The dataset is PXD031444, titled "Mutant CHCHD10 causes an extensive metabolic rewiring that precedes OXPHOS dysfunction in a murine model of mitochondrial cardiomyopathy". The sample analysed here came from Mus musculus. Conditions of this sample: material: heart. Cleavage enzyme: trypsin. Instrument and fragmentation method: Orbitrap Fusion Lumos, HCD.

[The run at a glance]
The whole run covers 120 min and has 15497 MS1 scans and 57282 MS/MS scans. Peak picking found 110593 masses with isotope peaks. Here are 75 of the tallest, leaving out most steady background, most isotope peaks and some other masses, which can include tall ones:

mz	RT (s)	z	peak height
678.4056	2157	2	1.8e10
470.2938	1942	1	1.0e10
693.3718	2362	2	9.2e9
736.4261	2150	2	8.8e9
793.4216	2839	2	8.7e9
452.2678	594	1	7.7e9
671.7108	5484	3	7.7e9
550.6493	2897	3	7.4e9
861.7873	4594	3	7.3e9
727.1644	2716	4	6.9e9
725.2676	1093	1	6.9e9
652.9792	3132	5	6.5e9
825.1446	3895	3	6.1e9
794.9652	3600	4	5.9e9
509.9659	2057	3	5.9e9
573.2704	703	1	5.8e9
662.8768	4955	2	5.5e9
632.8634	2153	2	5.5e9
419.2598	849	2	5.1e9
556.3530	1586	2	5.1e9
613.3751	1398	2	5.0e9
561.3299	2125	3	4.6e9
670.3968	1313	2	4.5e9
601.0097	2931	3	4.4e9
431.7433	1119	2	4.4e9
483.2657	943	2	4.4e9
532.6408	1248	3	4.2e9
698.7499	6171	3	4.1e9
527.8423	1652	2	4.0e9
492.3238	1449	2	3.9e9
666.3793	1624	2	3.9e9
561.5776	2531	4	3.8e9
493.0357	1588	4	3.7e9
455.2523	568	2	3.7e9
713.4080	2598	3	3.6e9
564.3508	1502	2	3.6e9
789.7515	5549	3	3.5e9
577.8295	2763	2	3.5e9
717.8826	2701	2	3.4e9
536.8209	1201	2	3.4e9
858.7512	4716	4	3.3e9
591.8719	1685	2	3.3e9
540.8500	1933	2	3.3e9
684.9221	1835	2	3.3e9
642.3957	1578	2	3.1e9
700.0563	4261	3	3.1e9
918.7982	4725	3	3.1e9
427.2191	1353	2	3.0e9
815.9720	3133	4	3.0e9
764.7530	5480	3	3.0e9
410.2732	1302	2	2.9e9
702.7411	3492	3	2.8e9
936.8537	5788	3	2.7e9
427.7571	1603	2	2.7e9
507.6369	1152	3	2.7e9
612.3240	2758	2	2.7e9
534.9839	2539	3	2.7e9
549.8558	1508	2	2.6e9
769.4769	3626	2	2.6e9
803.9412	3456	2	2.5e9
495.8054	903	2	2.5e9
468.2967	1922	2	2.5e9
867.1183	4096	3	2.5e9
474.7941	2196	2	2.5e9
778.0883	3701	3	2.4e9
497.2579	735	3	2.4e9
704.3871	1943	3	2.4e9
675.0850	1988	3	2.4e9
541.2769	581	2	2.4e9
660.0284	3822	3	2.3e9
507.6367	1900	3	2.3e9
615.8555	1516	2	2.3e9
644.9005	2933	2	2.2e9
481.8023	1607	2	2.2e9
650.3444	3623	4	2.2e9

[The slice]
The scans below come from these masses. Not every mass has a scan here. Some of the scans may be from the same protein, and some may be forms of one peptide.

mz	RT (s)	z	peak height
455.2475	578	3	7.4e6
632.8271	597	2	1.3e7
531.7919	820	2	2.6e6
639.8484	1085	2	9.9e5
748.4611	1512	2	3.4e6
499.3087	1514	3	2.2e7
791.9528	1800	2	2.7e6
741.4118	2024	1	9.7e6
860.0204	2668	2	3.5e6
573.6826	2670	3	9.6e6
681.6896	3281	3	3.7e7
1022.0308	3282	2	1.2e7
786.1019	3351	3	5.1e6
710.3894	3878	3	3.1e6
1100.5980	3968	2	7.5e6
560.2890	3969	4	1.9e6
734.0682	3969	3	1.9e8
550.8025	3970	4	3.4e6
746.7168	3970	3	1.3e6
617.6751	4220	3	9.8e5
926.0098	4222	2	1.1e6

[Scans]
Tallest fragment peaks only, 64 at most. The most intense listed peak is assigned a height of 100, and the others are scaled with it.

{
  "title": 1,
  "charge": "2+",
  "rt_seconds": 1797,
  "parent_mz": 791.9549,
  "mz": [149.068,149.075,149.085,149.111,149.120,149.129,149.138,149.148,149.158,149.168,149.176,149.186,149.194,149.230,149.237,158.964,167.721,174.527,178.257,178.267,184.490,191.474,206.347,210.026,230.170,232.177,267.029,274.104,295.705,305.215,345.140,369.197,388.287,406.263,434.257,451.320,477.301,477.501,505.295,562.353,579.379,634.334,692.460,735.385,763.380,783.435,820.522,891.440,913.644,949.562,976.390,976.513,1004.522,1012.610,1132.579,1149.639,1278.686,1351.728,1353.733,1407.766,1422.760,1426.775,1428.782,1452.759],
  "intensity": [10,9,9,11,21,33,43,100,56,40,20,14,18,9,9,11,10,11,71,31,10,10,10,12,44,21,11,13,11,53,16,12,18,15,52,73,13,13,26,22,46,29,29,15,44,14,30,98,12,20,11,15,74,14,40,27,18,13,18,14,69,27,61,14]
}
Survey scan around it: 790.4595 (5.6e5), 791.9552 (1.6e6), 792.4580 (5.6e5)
Possible sequences:
1) [+304.2071]-EAEEQLQK[+304.2071], probability 99%
Peak identities: b5 at 891.44 | b6 at 1004.52 | y1 at 451.32 | whole tag at 305.22 | b1 at 434.26 | y2 at 579.38 | b4 at 763.38 | b7 at 1132.58 | y4 at 820.52 | y3 at 692.46 | b3 at 634.33 | y7 at 1149.64 | b2 at 505.30 | y2-NH3 at 562.35 | y5 at 949.56 | a4 at 735.39 | a1 at 406.26 | prec-NH3++ at 783.44 | a2 at 477.30

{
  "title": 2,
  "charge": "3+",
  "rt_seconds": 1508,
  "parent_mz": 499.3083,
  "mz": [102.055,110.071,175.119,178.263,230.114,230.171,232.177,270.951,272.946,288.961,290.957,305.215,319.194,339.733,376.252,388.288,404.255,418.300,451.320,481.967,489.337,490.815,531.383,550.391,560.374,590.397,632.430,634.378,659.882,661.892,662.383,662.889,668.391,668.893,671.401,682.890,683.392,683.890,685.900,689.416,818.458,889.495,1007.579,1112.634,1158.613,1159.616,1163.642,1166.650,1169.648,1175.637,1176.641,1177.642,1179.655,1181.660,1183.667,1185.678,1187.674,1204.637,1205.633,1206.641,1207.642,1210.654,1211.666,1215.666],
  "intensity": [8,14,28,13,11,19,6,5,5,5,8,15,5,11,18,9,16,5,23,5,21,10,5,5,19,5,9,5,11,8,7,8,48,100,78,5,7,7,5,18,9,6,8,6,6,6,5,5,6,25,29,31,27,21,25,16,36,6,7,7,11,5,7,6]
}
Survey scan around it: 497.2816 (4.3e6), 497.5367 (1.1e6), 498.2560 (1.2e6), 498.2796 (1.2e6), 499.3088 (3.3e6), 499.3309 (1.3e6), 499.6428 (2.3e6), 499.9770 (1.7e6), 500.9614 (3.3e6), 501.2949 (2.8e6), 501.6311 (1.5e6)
Possible sequences:
1) [+304.2071]-ALAEEAK[+304.2071]R, probability 99%
Peak identities: b4-H2O at 671.40 | y1 at 175.12 | b2 at 489.34 | b3 at 560.37 | b1 at 376.25 | b4 at 689.42 | y4++ at 404.26 | whole tag at 305.22 | y3++ at 339.73 | b5 at 818.46 | y6 at 1007.58 | E immonium at 102.06 | b6 at 889.50 | y2-NH3 at 590.40

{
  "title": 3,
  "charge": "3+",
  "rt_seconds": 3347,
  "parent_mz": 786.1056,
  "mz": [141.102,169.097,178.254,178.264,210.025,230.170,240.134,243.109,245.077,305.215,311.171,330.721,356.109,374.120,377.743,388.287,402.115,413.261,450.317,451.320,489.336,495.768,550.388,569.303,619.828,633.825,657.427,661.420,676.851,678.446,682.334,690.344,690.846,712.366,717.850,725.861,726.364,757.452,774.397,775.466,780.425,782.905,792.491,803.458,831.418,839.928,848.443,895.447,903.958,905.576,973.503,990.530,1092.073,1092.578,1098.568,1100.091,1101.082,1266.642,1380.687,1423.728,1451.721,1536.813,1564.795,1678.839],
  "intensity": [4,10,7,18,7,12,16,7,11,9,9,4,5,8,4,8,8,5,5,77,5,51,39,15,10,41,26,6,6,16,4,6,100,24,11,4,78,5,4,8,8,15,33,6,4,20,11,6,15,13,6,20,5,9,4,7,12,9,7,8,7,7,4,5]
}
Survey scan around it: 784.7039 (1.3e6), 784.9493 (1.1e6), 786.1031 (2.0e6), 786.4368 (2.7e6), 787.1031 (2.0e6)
Possible sequences:
1) [+304.2071]-RASQQDFENALNQVK[+304.2071], probability 99%
Peak identities: b9++ at 690.85 | b10++ at 726.36 | y1 at 451.32 | b6++ at 495.77 | b8++ at 633.83 | y2 at 550.39 | y4 at 792.49 | b12++ at 839.93 | b6 at 990.53 | y3 at 678.45 | b11++ at 782.91 | b13++ at 903.96 | b7++ at 569.30 | y5 at 905.58 | b10-NH3++ at 717.85 | whole tag at 305.22 | b8 at 1266.64 | prec-NH3+++ at 780.43 | a10 at 1423.73 | y4-NH3 at 775.47 | b9 at 1380.69 | internal NQ at 243.11 | a11 at 1536.81 | b10 at 1451.72 | b13-NH3++ at 895.45 | b6-NH3 at 973.50 | y3-NH3 at 661.42 | b12 at 1678.84 | b12-NH3++ at 831.42 | b9-NH3++ at 682.33 | b11-NH3++ at 774.40 | b11 at 1564.80

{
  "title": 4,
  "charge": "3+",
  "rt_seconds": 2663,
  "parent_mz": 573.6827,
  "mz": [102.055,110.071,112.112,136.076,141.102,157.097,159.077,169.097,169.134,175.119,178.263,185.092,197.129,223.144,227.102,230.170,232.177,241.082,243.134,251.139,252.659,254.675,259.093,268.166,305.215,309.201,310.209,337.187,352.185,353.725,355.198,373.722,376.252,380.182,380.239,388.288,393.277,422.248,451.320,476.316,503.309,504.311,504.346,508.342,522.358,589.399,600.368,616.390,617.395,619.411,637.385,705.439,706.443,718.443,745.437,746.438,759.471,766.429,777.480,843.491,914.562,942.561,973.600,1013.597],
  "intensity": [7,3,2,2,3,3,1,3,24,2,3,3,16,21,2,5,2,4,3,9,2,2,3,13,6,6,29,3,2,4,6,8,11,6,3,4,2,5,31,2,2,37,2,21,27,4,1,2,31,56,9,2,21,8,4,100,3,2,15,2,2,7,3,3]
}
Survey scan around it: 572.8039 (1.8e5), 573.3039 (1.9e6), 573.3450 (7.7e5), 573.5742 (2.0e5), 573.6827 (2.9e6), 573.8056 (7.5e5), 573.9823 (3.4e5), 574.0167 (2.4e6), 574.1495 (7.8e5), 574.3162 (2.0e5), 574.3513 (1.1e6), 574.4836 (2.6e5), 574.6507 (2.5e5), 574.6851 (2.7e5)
Possible sequences:
1) [+304.2071]-AQLEPVASPAK[+304.2071], probability 99%
Peak identities: b4 at 746.44 | y3 at 619.41 | b2 at 504.31 | b3 at 617.40 | y1 at 451.32 | y3++ at 310.21 | y2 at 522.36 | internal PV-CO at 169.13 | y4 at 706.44 | internal PV at 197.13 | y5 at 777.48 | internal PVA at 268.17 | b1 at 376.25 | a4 at 718.44 | E immonium at 102.06 | b6 at 942.56 | internal PVAS at 355.20 | whole tag at 305.22 | a3 at 589.40 | y4++ at 353.73 | internal PA-CO at 141.10 | internal SP-CO at 157.10 | b7 at 1013.60 | y5-H2O at 759.47 | y7 at 973.60 | internal SP at 185.09 | internal LE at 243.13 | y5-H2O++ at 380.24 | internal PA at 169.10 | y2-H2O at 504.35 | b5 at 843.49 | internal EP at 227.10 | a2 at 476.32 | a6 at 914.56 | b3-NH3 at 600.37 | internal AS at 159.08

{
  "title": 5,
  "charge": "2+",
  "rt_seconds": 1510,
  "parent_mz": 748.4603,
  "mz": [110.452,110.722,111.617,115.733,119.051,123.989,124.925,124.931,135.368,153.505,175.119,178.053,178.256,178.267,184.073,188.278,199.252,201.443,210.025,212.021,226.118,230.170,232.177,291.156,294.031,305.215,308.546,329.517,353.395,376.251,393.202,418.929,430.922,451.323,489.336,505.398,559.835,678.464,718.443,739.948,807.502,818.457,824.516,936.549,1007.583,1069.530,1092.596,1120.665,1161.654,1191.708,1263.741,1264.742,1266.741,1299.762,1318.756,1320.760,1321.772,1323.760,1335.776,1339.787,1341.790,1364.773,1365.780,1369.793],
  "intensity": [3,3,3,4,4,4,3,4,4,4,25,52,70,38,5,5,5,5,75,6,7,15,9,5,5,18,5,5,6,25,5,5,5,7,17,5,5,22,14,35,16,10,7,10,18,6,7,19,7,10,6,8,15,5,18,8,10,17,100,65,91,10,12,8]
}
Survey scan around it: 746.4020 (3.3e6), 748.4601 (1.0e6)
The same neutral mass as scan 2, in a different charge state and at about the same time. The peaks in common include that scan's b1, b2, b5, y1 and y6.
Possible sequences:
1) [+304.2071]-ALAEEAK[+304.2071]R, probability 99%
Peak identities: prec-NH3++ at 739.95 | y1 at 175.12 | b1 at 376.25 | y3 at 678.46 | y7 at 1120.67 | whole tag at 305.22 | y6 at 1007.58 | b2 at 489.34 | y4 at 807.50 | b5 at 818.46 | y5 at 936.55

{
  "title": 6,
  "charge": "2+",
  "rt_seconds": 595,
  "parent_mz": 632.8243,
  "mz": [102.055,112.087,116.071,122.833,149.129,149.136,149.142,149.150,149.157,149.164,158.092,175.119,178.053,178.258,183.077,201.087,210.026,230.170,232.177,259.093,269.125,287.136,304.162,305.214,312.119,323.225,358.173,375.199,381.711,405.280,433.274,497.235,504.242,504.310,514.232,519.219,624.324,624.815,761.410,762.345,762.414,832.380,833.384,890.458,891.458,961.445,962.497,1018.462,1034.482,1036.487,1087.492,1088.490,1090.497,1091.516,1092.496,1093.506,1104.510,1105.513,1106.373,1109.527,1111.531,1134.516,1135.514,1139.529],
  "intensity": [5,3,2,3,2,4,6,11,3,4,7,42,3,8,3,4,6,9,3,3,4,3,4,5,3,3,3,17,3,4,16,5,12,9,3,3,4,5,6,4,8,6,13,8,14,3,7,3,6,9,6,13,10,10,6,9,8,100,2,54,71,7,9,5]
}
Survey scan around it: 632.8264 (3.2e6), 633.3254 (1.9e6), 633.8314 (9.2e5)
Possible sequences:
1) [+304.2071]-QAQEEAER, probability 90%
Peak identities: y1 at 175.12 | y3 at 375.20 | b1 at 433.27 | y4 at 504.24 | b2 at 504.31 | b5 at 890.46 | y1-NH3 at 158.09 | y7 at 832.38 | b4 at 761.41 | whole tag at 305.21 | E immonium at 102.06 | a1 at 405.28 | y2 at 304.16 | y2-NH3 at 287.14 | y3-NH3 at 358.17 | R-NH3 immonium at 112.09

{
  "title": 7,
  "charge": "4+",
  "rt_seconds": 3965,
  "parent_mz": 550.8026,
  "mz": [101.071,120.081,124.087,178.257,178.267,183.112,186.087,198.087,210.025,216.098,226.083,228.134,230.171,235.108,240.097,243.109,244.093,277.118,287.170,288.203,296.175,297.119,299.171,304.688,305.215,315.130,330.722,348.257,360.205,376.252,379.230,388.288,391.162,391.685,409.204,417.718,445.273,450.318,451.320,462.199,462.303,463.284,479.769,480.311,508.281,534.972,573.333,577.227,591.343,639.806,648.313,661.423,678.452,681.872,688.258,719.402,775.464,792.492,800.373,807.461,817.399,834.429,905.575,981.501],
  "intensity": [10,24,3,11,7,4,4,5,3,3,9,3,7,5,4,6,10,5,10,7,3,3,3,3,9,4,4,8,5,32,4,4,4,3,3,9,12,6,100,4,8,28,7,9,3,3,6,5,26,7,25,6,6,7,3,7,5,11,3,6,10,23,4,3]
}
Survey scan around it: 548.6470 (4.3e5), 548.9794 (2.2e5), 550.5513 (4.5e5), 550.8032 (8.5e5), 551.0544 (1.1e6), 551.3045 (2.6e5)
Compared with scan 3, this peptide measures about 156.11 Da lighter. Shared peaks include scan 3's y1, y3, y4 and y5. Moved by the same mass: that scan's b6 to 834.43 (b5 here).
Possible sequences:
1) [+304.2071]-ASQQDFENALNQVK[+304.2071], probability 99%
Peak identities: y1 at 451.32 | b1 at 376.25 | b2 at 463.28 | b3 at 591.34 | F immonium at 120.08 | b5 at 834.43 | b2-H2O at 445.27 | y4 at 792.49 | internal QD at 244.09 | b5-NH3 at 817.40 | Q immonium at 101.07 | whole tag at 305.22 | a1 at 348.26 | b4 at 719.40 | y3-NH3 at 661.42 | internal NQ at 243.11 | b3-H2O at 573.33 | y3 at 678.45 | internal FE at 277.12 | y4-NH3 at 775.46 | internal SQ-H2O at 198.09 | internal ENA at 315.13 | internal QDF at 391.16 | internal NA at 186.09 | y5 at 905.58 | internal FENA at 462.20 | internal NAL at 299.17 | b6 at 981.50 | internal ENA-H2O at 297.12 | internal SQ at 216.10 | internal LN at 228.13

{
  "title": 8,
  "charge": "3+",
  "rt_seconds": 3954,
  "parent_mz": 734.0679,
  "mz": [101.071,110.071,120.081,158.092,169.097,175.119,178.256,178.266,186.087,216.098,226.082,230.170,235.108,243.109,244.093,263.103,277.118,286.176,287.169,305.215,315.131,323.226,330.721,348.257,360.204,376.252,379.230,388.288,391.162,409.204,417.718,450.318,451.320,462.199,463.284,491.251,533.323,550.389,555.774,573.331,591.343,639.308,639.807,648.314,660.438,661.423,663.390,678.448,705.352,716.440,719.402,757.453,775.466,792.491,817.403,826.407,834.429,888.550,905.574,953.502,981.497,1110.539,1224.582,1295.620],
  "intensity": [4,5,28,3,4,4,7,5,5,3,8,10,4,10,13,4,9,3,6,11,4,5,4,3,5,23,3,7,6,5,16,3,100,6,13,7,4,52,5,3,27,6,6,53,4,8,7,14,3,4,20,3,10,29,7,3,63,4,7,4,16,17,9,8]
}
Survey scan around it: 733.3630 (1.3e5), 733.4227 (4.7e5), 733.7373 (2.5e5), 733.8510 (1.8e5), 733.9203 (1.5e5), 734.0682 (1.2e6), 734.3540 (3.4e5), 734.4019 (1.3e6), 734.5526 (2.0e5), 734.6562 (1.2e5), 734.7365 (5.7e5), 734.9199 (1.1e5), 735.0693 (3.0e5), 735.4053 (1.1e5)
Same neutral mass as scan 7, in a different charge state and at about the same time. The peaks in common include that scan's b3, b4, b5, b6, y1, y3, y4 and y5.
Possible sequences:
1) [+304.2071]-ASQQDFENALNQVK[+304.2071], probability 99%
Peak identities: y1 at 451.32 | b5 at 834.43 | y2 at 550.39 | y4 at 792.49 | F immonium at 120.08 | b3 at 591.34 | b1 at 376.25 | b4 at 719.40 | b7 at 1110.54 | b6 at 981.50 | y3 at 678.45 | internal QD at 244.09 | b2 at 463.28 | whole tag at 305.22 | y4-NH3 at 775.47 | internal NQ at 243.11 | b8 at 1224.58 | internal FE at 277.12 | b9 at 1295.62 | y3-NH3 at 661.42 | y5 at 905.57 | b5-NH3 at 817.40 | internal QDF at 391.16 | internal FENA at 462.20 | internal NA at 186.09 | internal ENA at 315.13 | internal DF-CO at 235.11 | Q immonium at 101.07 | y3-H2O at 660.44 | internal DF at 263.10 | y5-NH3 at 888.55 | a6 at 953.50 | a1 at 348.26 | b3-H2O at 573.33 | internal SQ at 216.10 | internal NA-CO at 158.09

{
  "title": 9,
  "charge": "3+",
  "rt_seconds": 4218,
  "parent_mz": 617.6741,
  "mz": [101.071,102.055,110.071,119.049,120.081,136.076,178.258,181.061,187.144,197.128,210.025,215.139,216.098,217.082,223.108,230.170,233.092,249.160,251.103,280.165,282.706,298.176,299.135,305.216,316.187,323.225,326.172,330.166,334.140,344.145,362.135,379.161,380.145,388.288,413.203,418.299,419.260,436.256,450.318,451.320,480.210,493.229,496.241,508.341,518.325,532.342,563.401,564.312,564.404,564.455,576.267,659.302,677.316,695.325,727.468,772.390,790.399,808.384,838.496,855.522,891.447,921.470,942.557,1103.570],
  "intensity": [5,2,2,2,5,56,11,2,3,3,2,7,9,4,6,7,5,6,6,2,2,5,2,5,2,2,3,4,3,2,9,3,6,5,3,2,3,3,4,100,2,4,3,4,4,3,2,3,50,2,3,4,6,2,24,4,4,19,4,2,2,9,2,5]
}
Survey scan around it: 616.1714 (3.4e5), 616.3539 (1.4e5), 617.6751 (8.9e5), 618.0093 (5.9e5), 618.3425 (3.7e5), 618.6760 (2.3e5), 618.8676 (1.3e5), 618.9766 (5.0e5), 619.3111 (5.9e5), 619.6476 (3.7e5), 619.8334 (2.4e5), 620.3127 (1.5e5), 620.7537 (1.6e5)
Possible sequences:
1) YSELTTLTSQYIK[+304.2071], probability 99%
Peak identities: y1 at 451.32 | Y immonium at 136.08 | y2 at 564.40 | y3 at 727.47 | b3-H2O at 362.14 | internal SQ at 216.10 | internal LT at 215.14 | b3 at 380.15 | a2 at 223.11 | b2 at 251.10 | b6-H2O at 677.32 | Q immonium at 101.07 | internal LTT-H2O at 298.18 | whole tag at 305.22 | b2-H2O at 233.09 | y4-NH3 at 838.50 | b7-H2O at 790.40 | b4 at 493.23 | internal SE at 217.08 | internal SEL at 330.17 | internal LT-CO at 187.14 | internal SQY at 379.16 | b5-H2O at 576.27 | internal LT-H2O at 197.13 | y4 at 855.52 | y5 at 942.56 | internal TSQY at 480.21 | internal LTT at 316.19 | b6 at 695.33 | y2++ at 282.71 | b8-H2O at 891.45 | E immonium at 102.06

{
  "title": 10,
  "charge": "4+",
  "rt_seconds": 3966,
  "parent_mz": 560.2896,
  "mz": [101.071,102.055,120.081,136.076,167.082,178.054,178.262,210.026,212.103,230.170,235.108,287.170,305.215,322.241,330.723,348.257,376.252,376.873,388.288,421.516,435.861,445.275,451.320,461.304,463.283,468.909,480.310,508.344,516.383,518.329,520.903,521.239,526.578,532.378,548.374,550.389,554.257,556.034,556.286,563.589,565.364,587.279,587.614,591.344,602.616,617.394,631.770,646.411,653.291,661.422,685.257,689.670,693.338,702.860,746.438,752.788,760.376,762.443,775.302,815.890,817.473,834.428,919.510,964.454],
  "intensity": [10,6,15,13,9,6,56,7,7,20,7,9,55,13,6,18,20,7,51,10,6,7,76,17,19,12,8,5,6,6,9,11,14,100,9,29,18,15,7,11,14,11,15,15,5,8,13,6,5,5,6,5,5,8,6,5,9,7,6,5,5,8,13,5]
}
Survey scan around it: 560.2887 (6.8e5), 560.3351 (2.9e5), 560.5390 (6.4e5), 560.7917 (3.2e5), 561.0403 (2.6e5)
Against scan 8, this peptide measures about 37.95 Da heavier. Recurring here: scan 8's b1, b2, b3, b5, y1 and y2.
Possible sequences:
1) [+304.2071]-ASQQDFENALNQVK[+304.2071] + a calcium ion in place of two protons (+37.947 Da) (site open), probability 90%
Peak identities: y2-H2O at 532.38 | y1 at 451.32 | whole tag at 305.22 | y2 at 550.39 | b1 at 376.25 | b2 at 463.28 | a1 at 348.26 | F immonium at 120.08 | b3 at 591.34 | prec-NH3++++ at 556.03 | Q immonium at 101.07 | y10++ at 760.38 | b5 at 834.43 | y9++ at 702.86 | b2-H2O at 445.28 | prec-NH3++++ M+1 at 556.29 | y3-NH3 at 661.42 | y11-NH3++ at 815.89

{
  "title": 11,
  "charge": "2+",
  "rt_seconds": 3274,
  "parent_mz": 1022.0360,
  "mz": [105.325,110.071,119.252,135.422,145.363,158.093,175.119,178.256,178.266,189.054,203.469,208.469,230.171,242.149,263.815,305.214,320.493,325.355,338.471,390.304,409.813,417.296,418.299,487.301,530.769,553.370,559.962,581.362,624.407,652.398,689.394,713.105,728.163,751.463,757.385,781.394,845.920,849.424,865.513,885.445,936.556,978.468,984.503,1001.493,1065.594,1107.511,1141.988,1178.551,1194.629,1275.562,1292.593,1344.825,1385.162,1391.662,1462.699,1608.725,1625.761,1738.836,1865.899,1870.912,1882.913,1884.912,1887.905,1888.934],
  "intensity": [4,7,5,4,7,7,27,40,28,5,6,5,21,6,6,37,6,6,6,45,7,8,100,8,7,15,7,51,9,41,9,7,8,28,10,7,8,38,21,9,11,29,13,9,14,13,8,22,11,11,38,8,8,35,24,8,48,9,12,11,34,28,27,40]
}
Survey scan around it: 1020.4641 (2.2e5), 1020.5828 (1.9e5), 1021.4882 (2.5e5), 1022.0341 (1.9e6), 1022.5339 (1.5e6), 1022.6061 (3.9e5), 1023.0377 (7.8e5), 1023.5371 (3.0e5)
Possible sequences:
1) [+304.2071]-LYAVNAEEC[+57.0215]TTLQAR, probability 90%
Peak identities: b1 at 418.30 | b2 at 581.36 | y14 at 1625.76 | a1 at 390.30 | b3 at 652.40 | y7 at 849.42 | y11 at 1292.59 | whole tag at 305.21 | y12 at 1391.66 | y8 at 978.47 | b4 at 751.46 | y1 at 175.12 | y13 at 1462.70 | y10 at 1178.55 | b5 at 865.51 | a2 at 553.37 | b7 at 1065.59 | y9 at 1107.51 | b8 at 1194.63 | b6 at 936.56 | y11-NH3 at 1275.56 | a3 at 624.41 | y6 at 689.39 | y4 at 487.30 | y14-NH3 at 1608.73 | y1-NH3 at 158.09 | internal LQ at 242.15

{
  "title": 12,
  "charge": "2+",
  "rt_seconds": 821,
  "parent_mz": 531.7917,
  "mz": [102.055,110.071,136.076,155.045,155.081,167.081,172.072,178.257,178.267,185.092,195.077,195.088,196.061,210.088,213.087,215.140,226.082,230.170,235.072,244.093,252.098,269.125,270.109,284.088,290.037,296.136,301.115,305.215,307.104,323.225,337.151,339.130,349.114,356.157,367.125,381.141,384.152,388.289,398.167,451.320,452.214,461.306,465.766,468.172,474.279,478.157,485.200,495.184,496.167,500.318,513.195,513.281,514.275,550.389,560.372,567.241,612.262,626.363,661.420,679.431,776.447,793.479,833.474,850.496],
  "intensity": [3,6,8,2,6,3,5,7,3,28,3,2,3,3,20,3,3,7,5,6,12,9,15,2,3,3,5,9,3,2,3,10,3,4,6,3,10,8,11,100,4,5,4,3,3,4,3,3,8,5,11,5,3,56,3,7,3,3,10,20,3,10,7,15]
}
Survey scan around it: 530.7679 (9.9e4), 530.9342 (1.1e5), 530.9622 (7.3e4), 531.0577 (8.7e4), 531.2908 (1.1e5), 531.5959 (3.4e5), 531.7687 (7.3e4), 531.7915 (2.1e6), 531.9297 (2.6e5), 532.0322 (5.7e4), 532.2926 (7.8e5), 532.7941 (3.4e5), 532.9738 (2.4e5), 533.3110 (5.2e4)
Possible sequences:
1) DPGNEVK[+304.2071], probability 99%
Peak identities: y1 at 451.32 | y2 at 550.39 | a2 at 185.09 | y3 at 679.43 | b2 at 213.09 | b3 at 270.11 | y5 at 850.50 | b3-H2O at 252.10 | b5 at 513.20 | internal PGNE at 398.17 | b4 at 384.15 | y4 at 793.48 | y3-H2O at 661.42 | internal PGN at 269.13 | whole tag at 305.22 | b5-NH3 at 496.17 | y5-NH3 at 833.47 | b4-NH3 at 367.13 | internal NE at 244.09 | internal PG at 155.08 | internal GNE at 301.12 | internal GN at 172.07 | a4 at 356.16 | y6-NH3++ at 465.77 | y6++ at 474.28 | b2-H2O at 195.08 | internal NE-H2O at 226.08 | E immonium at 102.06 | b5-H2O at 495.18 | b6 at 612.26 | y4-NH3 at 776.45 | a5 at 485.20

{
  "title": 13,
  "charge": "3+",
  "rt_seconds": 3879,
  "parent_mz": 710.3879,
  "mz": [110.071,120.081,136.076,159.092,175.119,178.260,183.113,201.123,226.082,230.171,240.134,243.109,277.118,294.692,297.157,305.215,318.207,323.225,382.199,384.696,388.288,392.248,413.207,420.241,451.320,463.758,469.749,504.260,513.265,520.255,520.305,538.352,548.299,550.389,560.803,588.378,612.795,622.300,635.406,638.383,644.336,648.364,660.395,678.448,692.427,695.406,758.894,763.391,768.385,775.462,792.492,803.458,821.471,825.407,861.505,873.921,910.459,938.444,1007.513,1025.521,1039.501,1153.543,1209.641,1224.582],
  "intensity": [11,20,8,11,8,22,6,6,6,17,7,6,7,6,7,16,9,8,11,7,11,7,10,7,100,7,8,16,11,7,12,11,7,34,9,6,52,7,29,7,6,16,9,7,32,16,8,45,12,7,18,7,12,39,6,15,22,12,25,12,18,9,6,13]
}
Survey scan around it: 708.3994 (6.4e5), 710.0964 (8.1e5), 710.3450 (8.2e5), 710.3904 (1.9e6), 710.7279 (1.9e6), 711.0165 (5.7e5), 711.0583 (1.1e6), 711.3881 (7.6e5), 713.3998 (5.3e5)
Compared with scan 7, the neutral mass is about 71.04 Da lighter. The peaks in common include that scan's y1, y3 and y4. Moved by the same mass: that scan's b2 to 392.25 (b1 here), b3 to 520.31 (b2 here), b4 to 648.36 (b3 here), b5 to 763.39 (b4 here), b6 to 910.46 (b5 here).
Possible sequences:
1) [+304.2071]-SQQDFENALNQVK[+304.2071], probability 99%
Peak identities: y1 at 451.32 | b4 at 763.39 | y2 at 550.39 | b5 at 910.46 | F immonium at 120.08 | b6 at 1039.50 | y4 at 792.49 | b3 at 648.36 | whole tag at 305.22 | b8 at 1224.58 | b2 at 520.31 | b7 at 1153.54 | b1 at 392.25 | y4-NH3 at 775.46 | y3 at 678.45

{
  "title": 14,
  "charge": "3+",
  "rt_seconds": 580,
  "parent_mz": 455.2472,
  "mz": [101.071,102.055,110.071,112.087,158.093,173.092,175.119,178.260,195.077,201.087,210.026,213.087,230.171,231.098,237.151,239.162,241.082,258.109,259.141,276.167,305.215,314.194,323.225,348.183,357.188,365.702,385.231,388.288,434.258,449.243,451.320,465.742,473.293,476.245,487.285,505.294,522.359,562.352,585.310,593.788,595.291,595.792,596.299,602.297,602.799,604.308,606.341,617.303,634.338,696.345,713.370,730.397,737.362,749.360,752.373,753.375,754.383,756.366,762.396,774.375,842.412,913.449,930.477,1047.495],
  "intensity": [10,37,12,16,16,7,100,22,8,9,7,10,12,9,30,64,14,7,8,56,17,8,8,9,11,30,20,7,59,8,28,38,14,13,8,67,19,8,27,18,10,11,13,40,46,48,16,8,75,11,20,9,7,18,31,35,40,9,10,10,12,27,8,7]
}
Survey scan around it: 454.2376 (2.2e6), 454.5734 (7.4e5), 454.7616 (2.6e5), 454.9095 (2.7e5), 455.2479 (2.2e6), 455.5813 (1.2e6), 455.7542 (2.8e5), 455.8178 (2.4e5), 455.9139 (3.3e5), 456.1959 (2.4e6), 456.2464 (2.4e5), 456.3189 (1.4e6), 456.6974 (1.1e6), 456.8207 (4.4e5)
Possible sequences:
1) [+304.2071]-EAEQEAARR, probability 99%
Peak identities: y1 at 175.12 | b3 at 634.34 | b2 at 505.29 | b1 at 434.26 | y8++ at 465.74 | E immonium at 102.06 | y4++ at 237.15 | y6++ at 365.70 | y5-NH3 at 585.31 | y8-NH3 at 913.45 | y3-NH3 at 385.23 | y6-NH3 at 713.37 | whole tag at 305.22 | y1-NH3 at 158.09 | a3 at 606.34 | R-NH3 immonium at 112.09 | y4 at 473.29 | y7-NH3 at 842.41 | y6-NH3++ at 357.19 | Q immonium at 101.07 | b4 at 762.40 | y6 at 730.40 | internal AE at 201.09 | b2-H2O at 487.29 | y8 at 930.48 | prec-H2O+++ at 449.24 | y2-NH3 at 314.19 | internal AE-CO at 173.09 | internal EQ at 258.11

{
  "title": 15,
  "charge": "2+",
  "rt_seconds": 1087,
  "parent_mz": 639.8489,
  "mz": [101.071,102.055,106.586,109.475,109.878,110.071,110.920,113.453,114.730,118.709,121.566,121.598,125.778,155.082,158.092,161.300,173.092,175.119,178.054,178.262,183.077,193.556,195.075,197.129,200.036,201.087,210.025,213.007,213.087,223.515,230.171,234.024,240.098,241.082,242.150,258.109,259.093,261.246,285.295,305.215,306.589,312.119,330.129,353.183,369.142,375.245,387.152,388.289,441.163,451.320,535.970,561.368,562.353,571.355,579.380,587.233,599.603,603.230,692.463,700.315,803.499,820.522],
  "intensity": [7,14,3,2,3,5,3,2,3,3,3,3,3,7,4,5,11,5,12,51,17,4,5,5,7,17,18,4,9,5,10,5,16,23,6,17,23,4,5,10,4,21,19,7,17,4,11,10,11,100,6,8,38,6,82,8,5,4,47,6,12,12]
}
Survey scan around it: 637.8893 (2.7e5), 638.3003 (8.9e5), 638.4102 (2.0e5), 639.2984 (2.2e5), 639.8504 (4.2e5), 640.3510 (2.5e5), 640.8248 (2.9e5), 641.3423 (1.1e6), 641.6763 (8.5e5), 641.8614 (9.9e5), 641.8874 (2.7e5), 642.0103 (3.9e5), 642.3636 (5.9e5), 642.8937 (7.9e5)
Compared with scan 1, this peptide measures about 304.21 Da lighter. Recurring here: that scan's y1, y2, y3 and y4. Moved by the same mass: scan 1's b2 to 201.09, b3 to 330.13, b5 to 587.23, b6 to 700.32.
Possible sequences:
1) EAEEQLQK[+304.2071], probability 99%
Peak identities: y1 at 451.32 | y2 at 579.38 | y3 at 692.46 | y2-NH3 at 562.35 | internal EE at 259.09 | internal EE-H2O at 241.08 | b3-H2O at 312.12 | b3 at 330.13 | internal EEQ-H2O at 369.14 | b2-H2O at 183.08 | internal EQ at 258.11 | b2 at 201.09 | internal EQ-H2O at 240.10 | a1 at 102.06 | y4 at 820.52 | y4-NH3 at 803.50 | internal EEQ at 387.15 | b4-H2O at 441.16 | a2 at 173.09 | whole tag at 305.22 | b5 at 587.23 | y2-H2O at 561.37 | Q immonium at 101.07 | internal QL at 242.15 | b6 at 700.32

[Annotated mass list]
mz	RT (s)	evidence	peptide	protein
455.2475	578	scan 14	[+304.2071]-EAEQEAARR	Plec
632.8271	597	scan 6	[+304.2071]-QAQEEAER	Plec
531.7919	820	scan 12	DPGNEVK[+304.2071]	Eci2
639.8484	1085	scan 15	EAEEQLQK[+304.2071]	Plec
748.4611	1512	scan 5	[+304.2071]-ALAEEAK[+304.2071]R	Plec
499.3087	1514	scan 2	[+304.2071]-ALAEEAK[+304.2071]R	Plec
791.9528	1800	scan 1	[+304.2071]-EAEEQLQK[+304.2071]	Plec
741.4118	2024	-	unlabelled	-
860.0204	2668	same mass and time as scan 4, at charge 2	[+304.2071]-AQLEPVASPAK[+304.2071]	Plec
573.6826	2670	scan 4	[+304.2071]-AQLEPVASPAK[+304.2071]	Plec
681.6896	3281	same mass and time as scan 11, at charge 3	[+304.2071]-LYAVNAEEC[+57.0215]TTLQAR	Eci2
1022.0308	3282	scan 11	[+304.2071]-LYAVNAEEC[+57.0215]TTLQAR	Eci2
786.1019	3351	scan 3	[+304.2071]-RASQQDFENALNQVK[+304.2071]	Eci2
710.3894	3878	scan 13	[+304.2071]-SQQDFENALNQVK[+304.2071]	Eci2
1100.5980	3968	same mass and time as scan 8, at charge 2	[+304.2071]-ASQQDFENALNQVK[+304.2071]	Eci2
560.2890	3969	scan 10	[+304.2071]-ASQQDFENALNQVK[+304.2071] with a calcium ion in place of two protons (+37.947 Da); the site is not settled	Eci2
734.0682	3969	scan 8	[+304.2071]-ASQQDFENALNQVK[+304.2071]	Eci2
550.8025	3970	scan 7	[+304.2071]-ASQQDFENALNQVK[+304.2071]	Eci2
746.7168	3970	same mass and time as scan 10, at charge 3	[+304.2071]-ASQQDFENALNQVK[+304.2071] with a calcium ion in place of two protons (+37.947 Da) (unlocalised)	Eci2
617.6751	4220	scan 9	YSELTTLTSQYIK[+304.2071]	Plec
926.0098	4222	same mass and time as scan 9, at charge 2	YSELTTLTSQYIK[+304.2071]	Plec

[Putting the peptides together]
- Scans 1, 2, 4, 5, 6, 9, 14 and 15: 6 peptides of Plectin (Plec, Q9QXS1). These scans cover residues 878-885, 1436-1446, 1468-1480, 1636-1643, 1953-1960 and 2286-2294 of its 4691 residues.
- Scans 3, 7, 8, 10, 11, 12 and 13: 5 peptides of Enoyl-CoA delta isomerase 2 (Eci2, Q9WUR2). These scans cover residues 35-49, 54-60 and 357-371 of its 391 residues.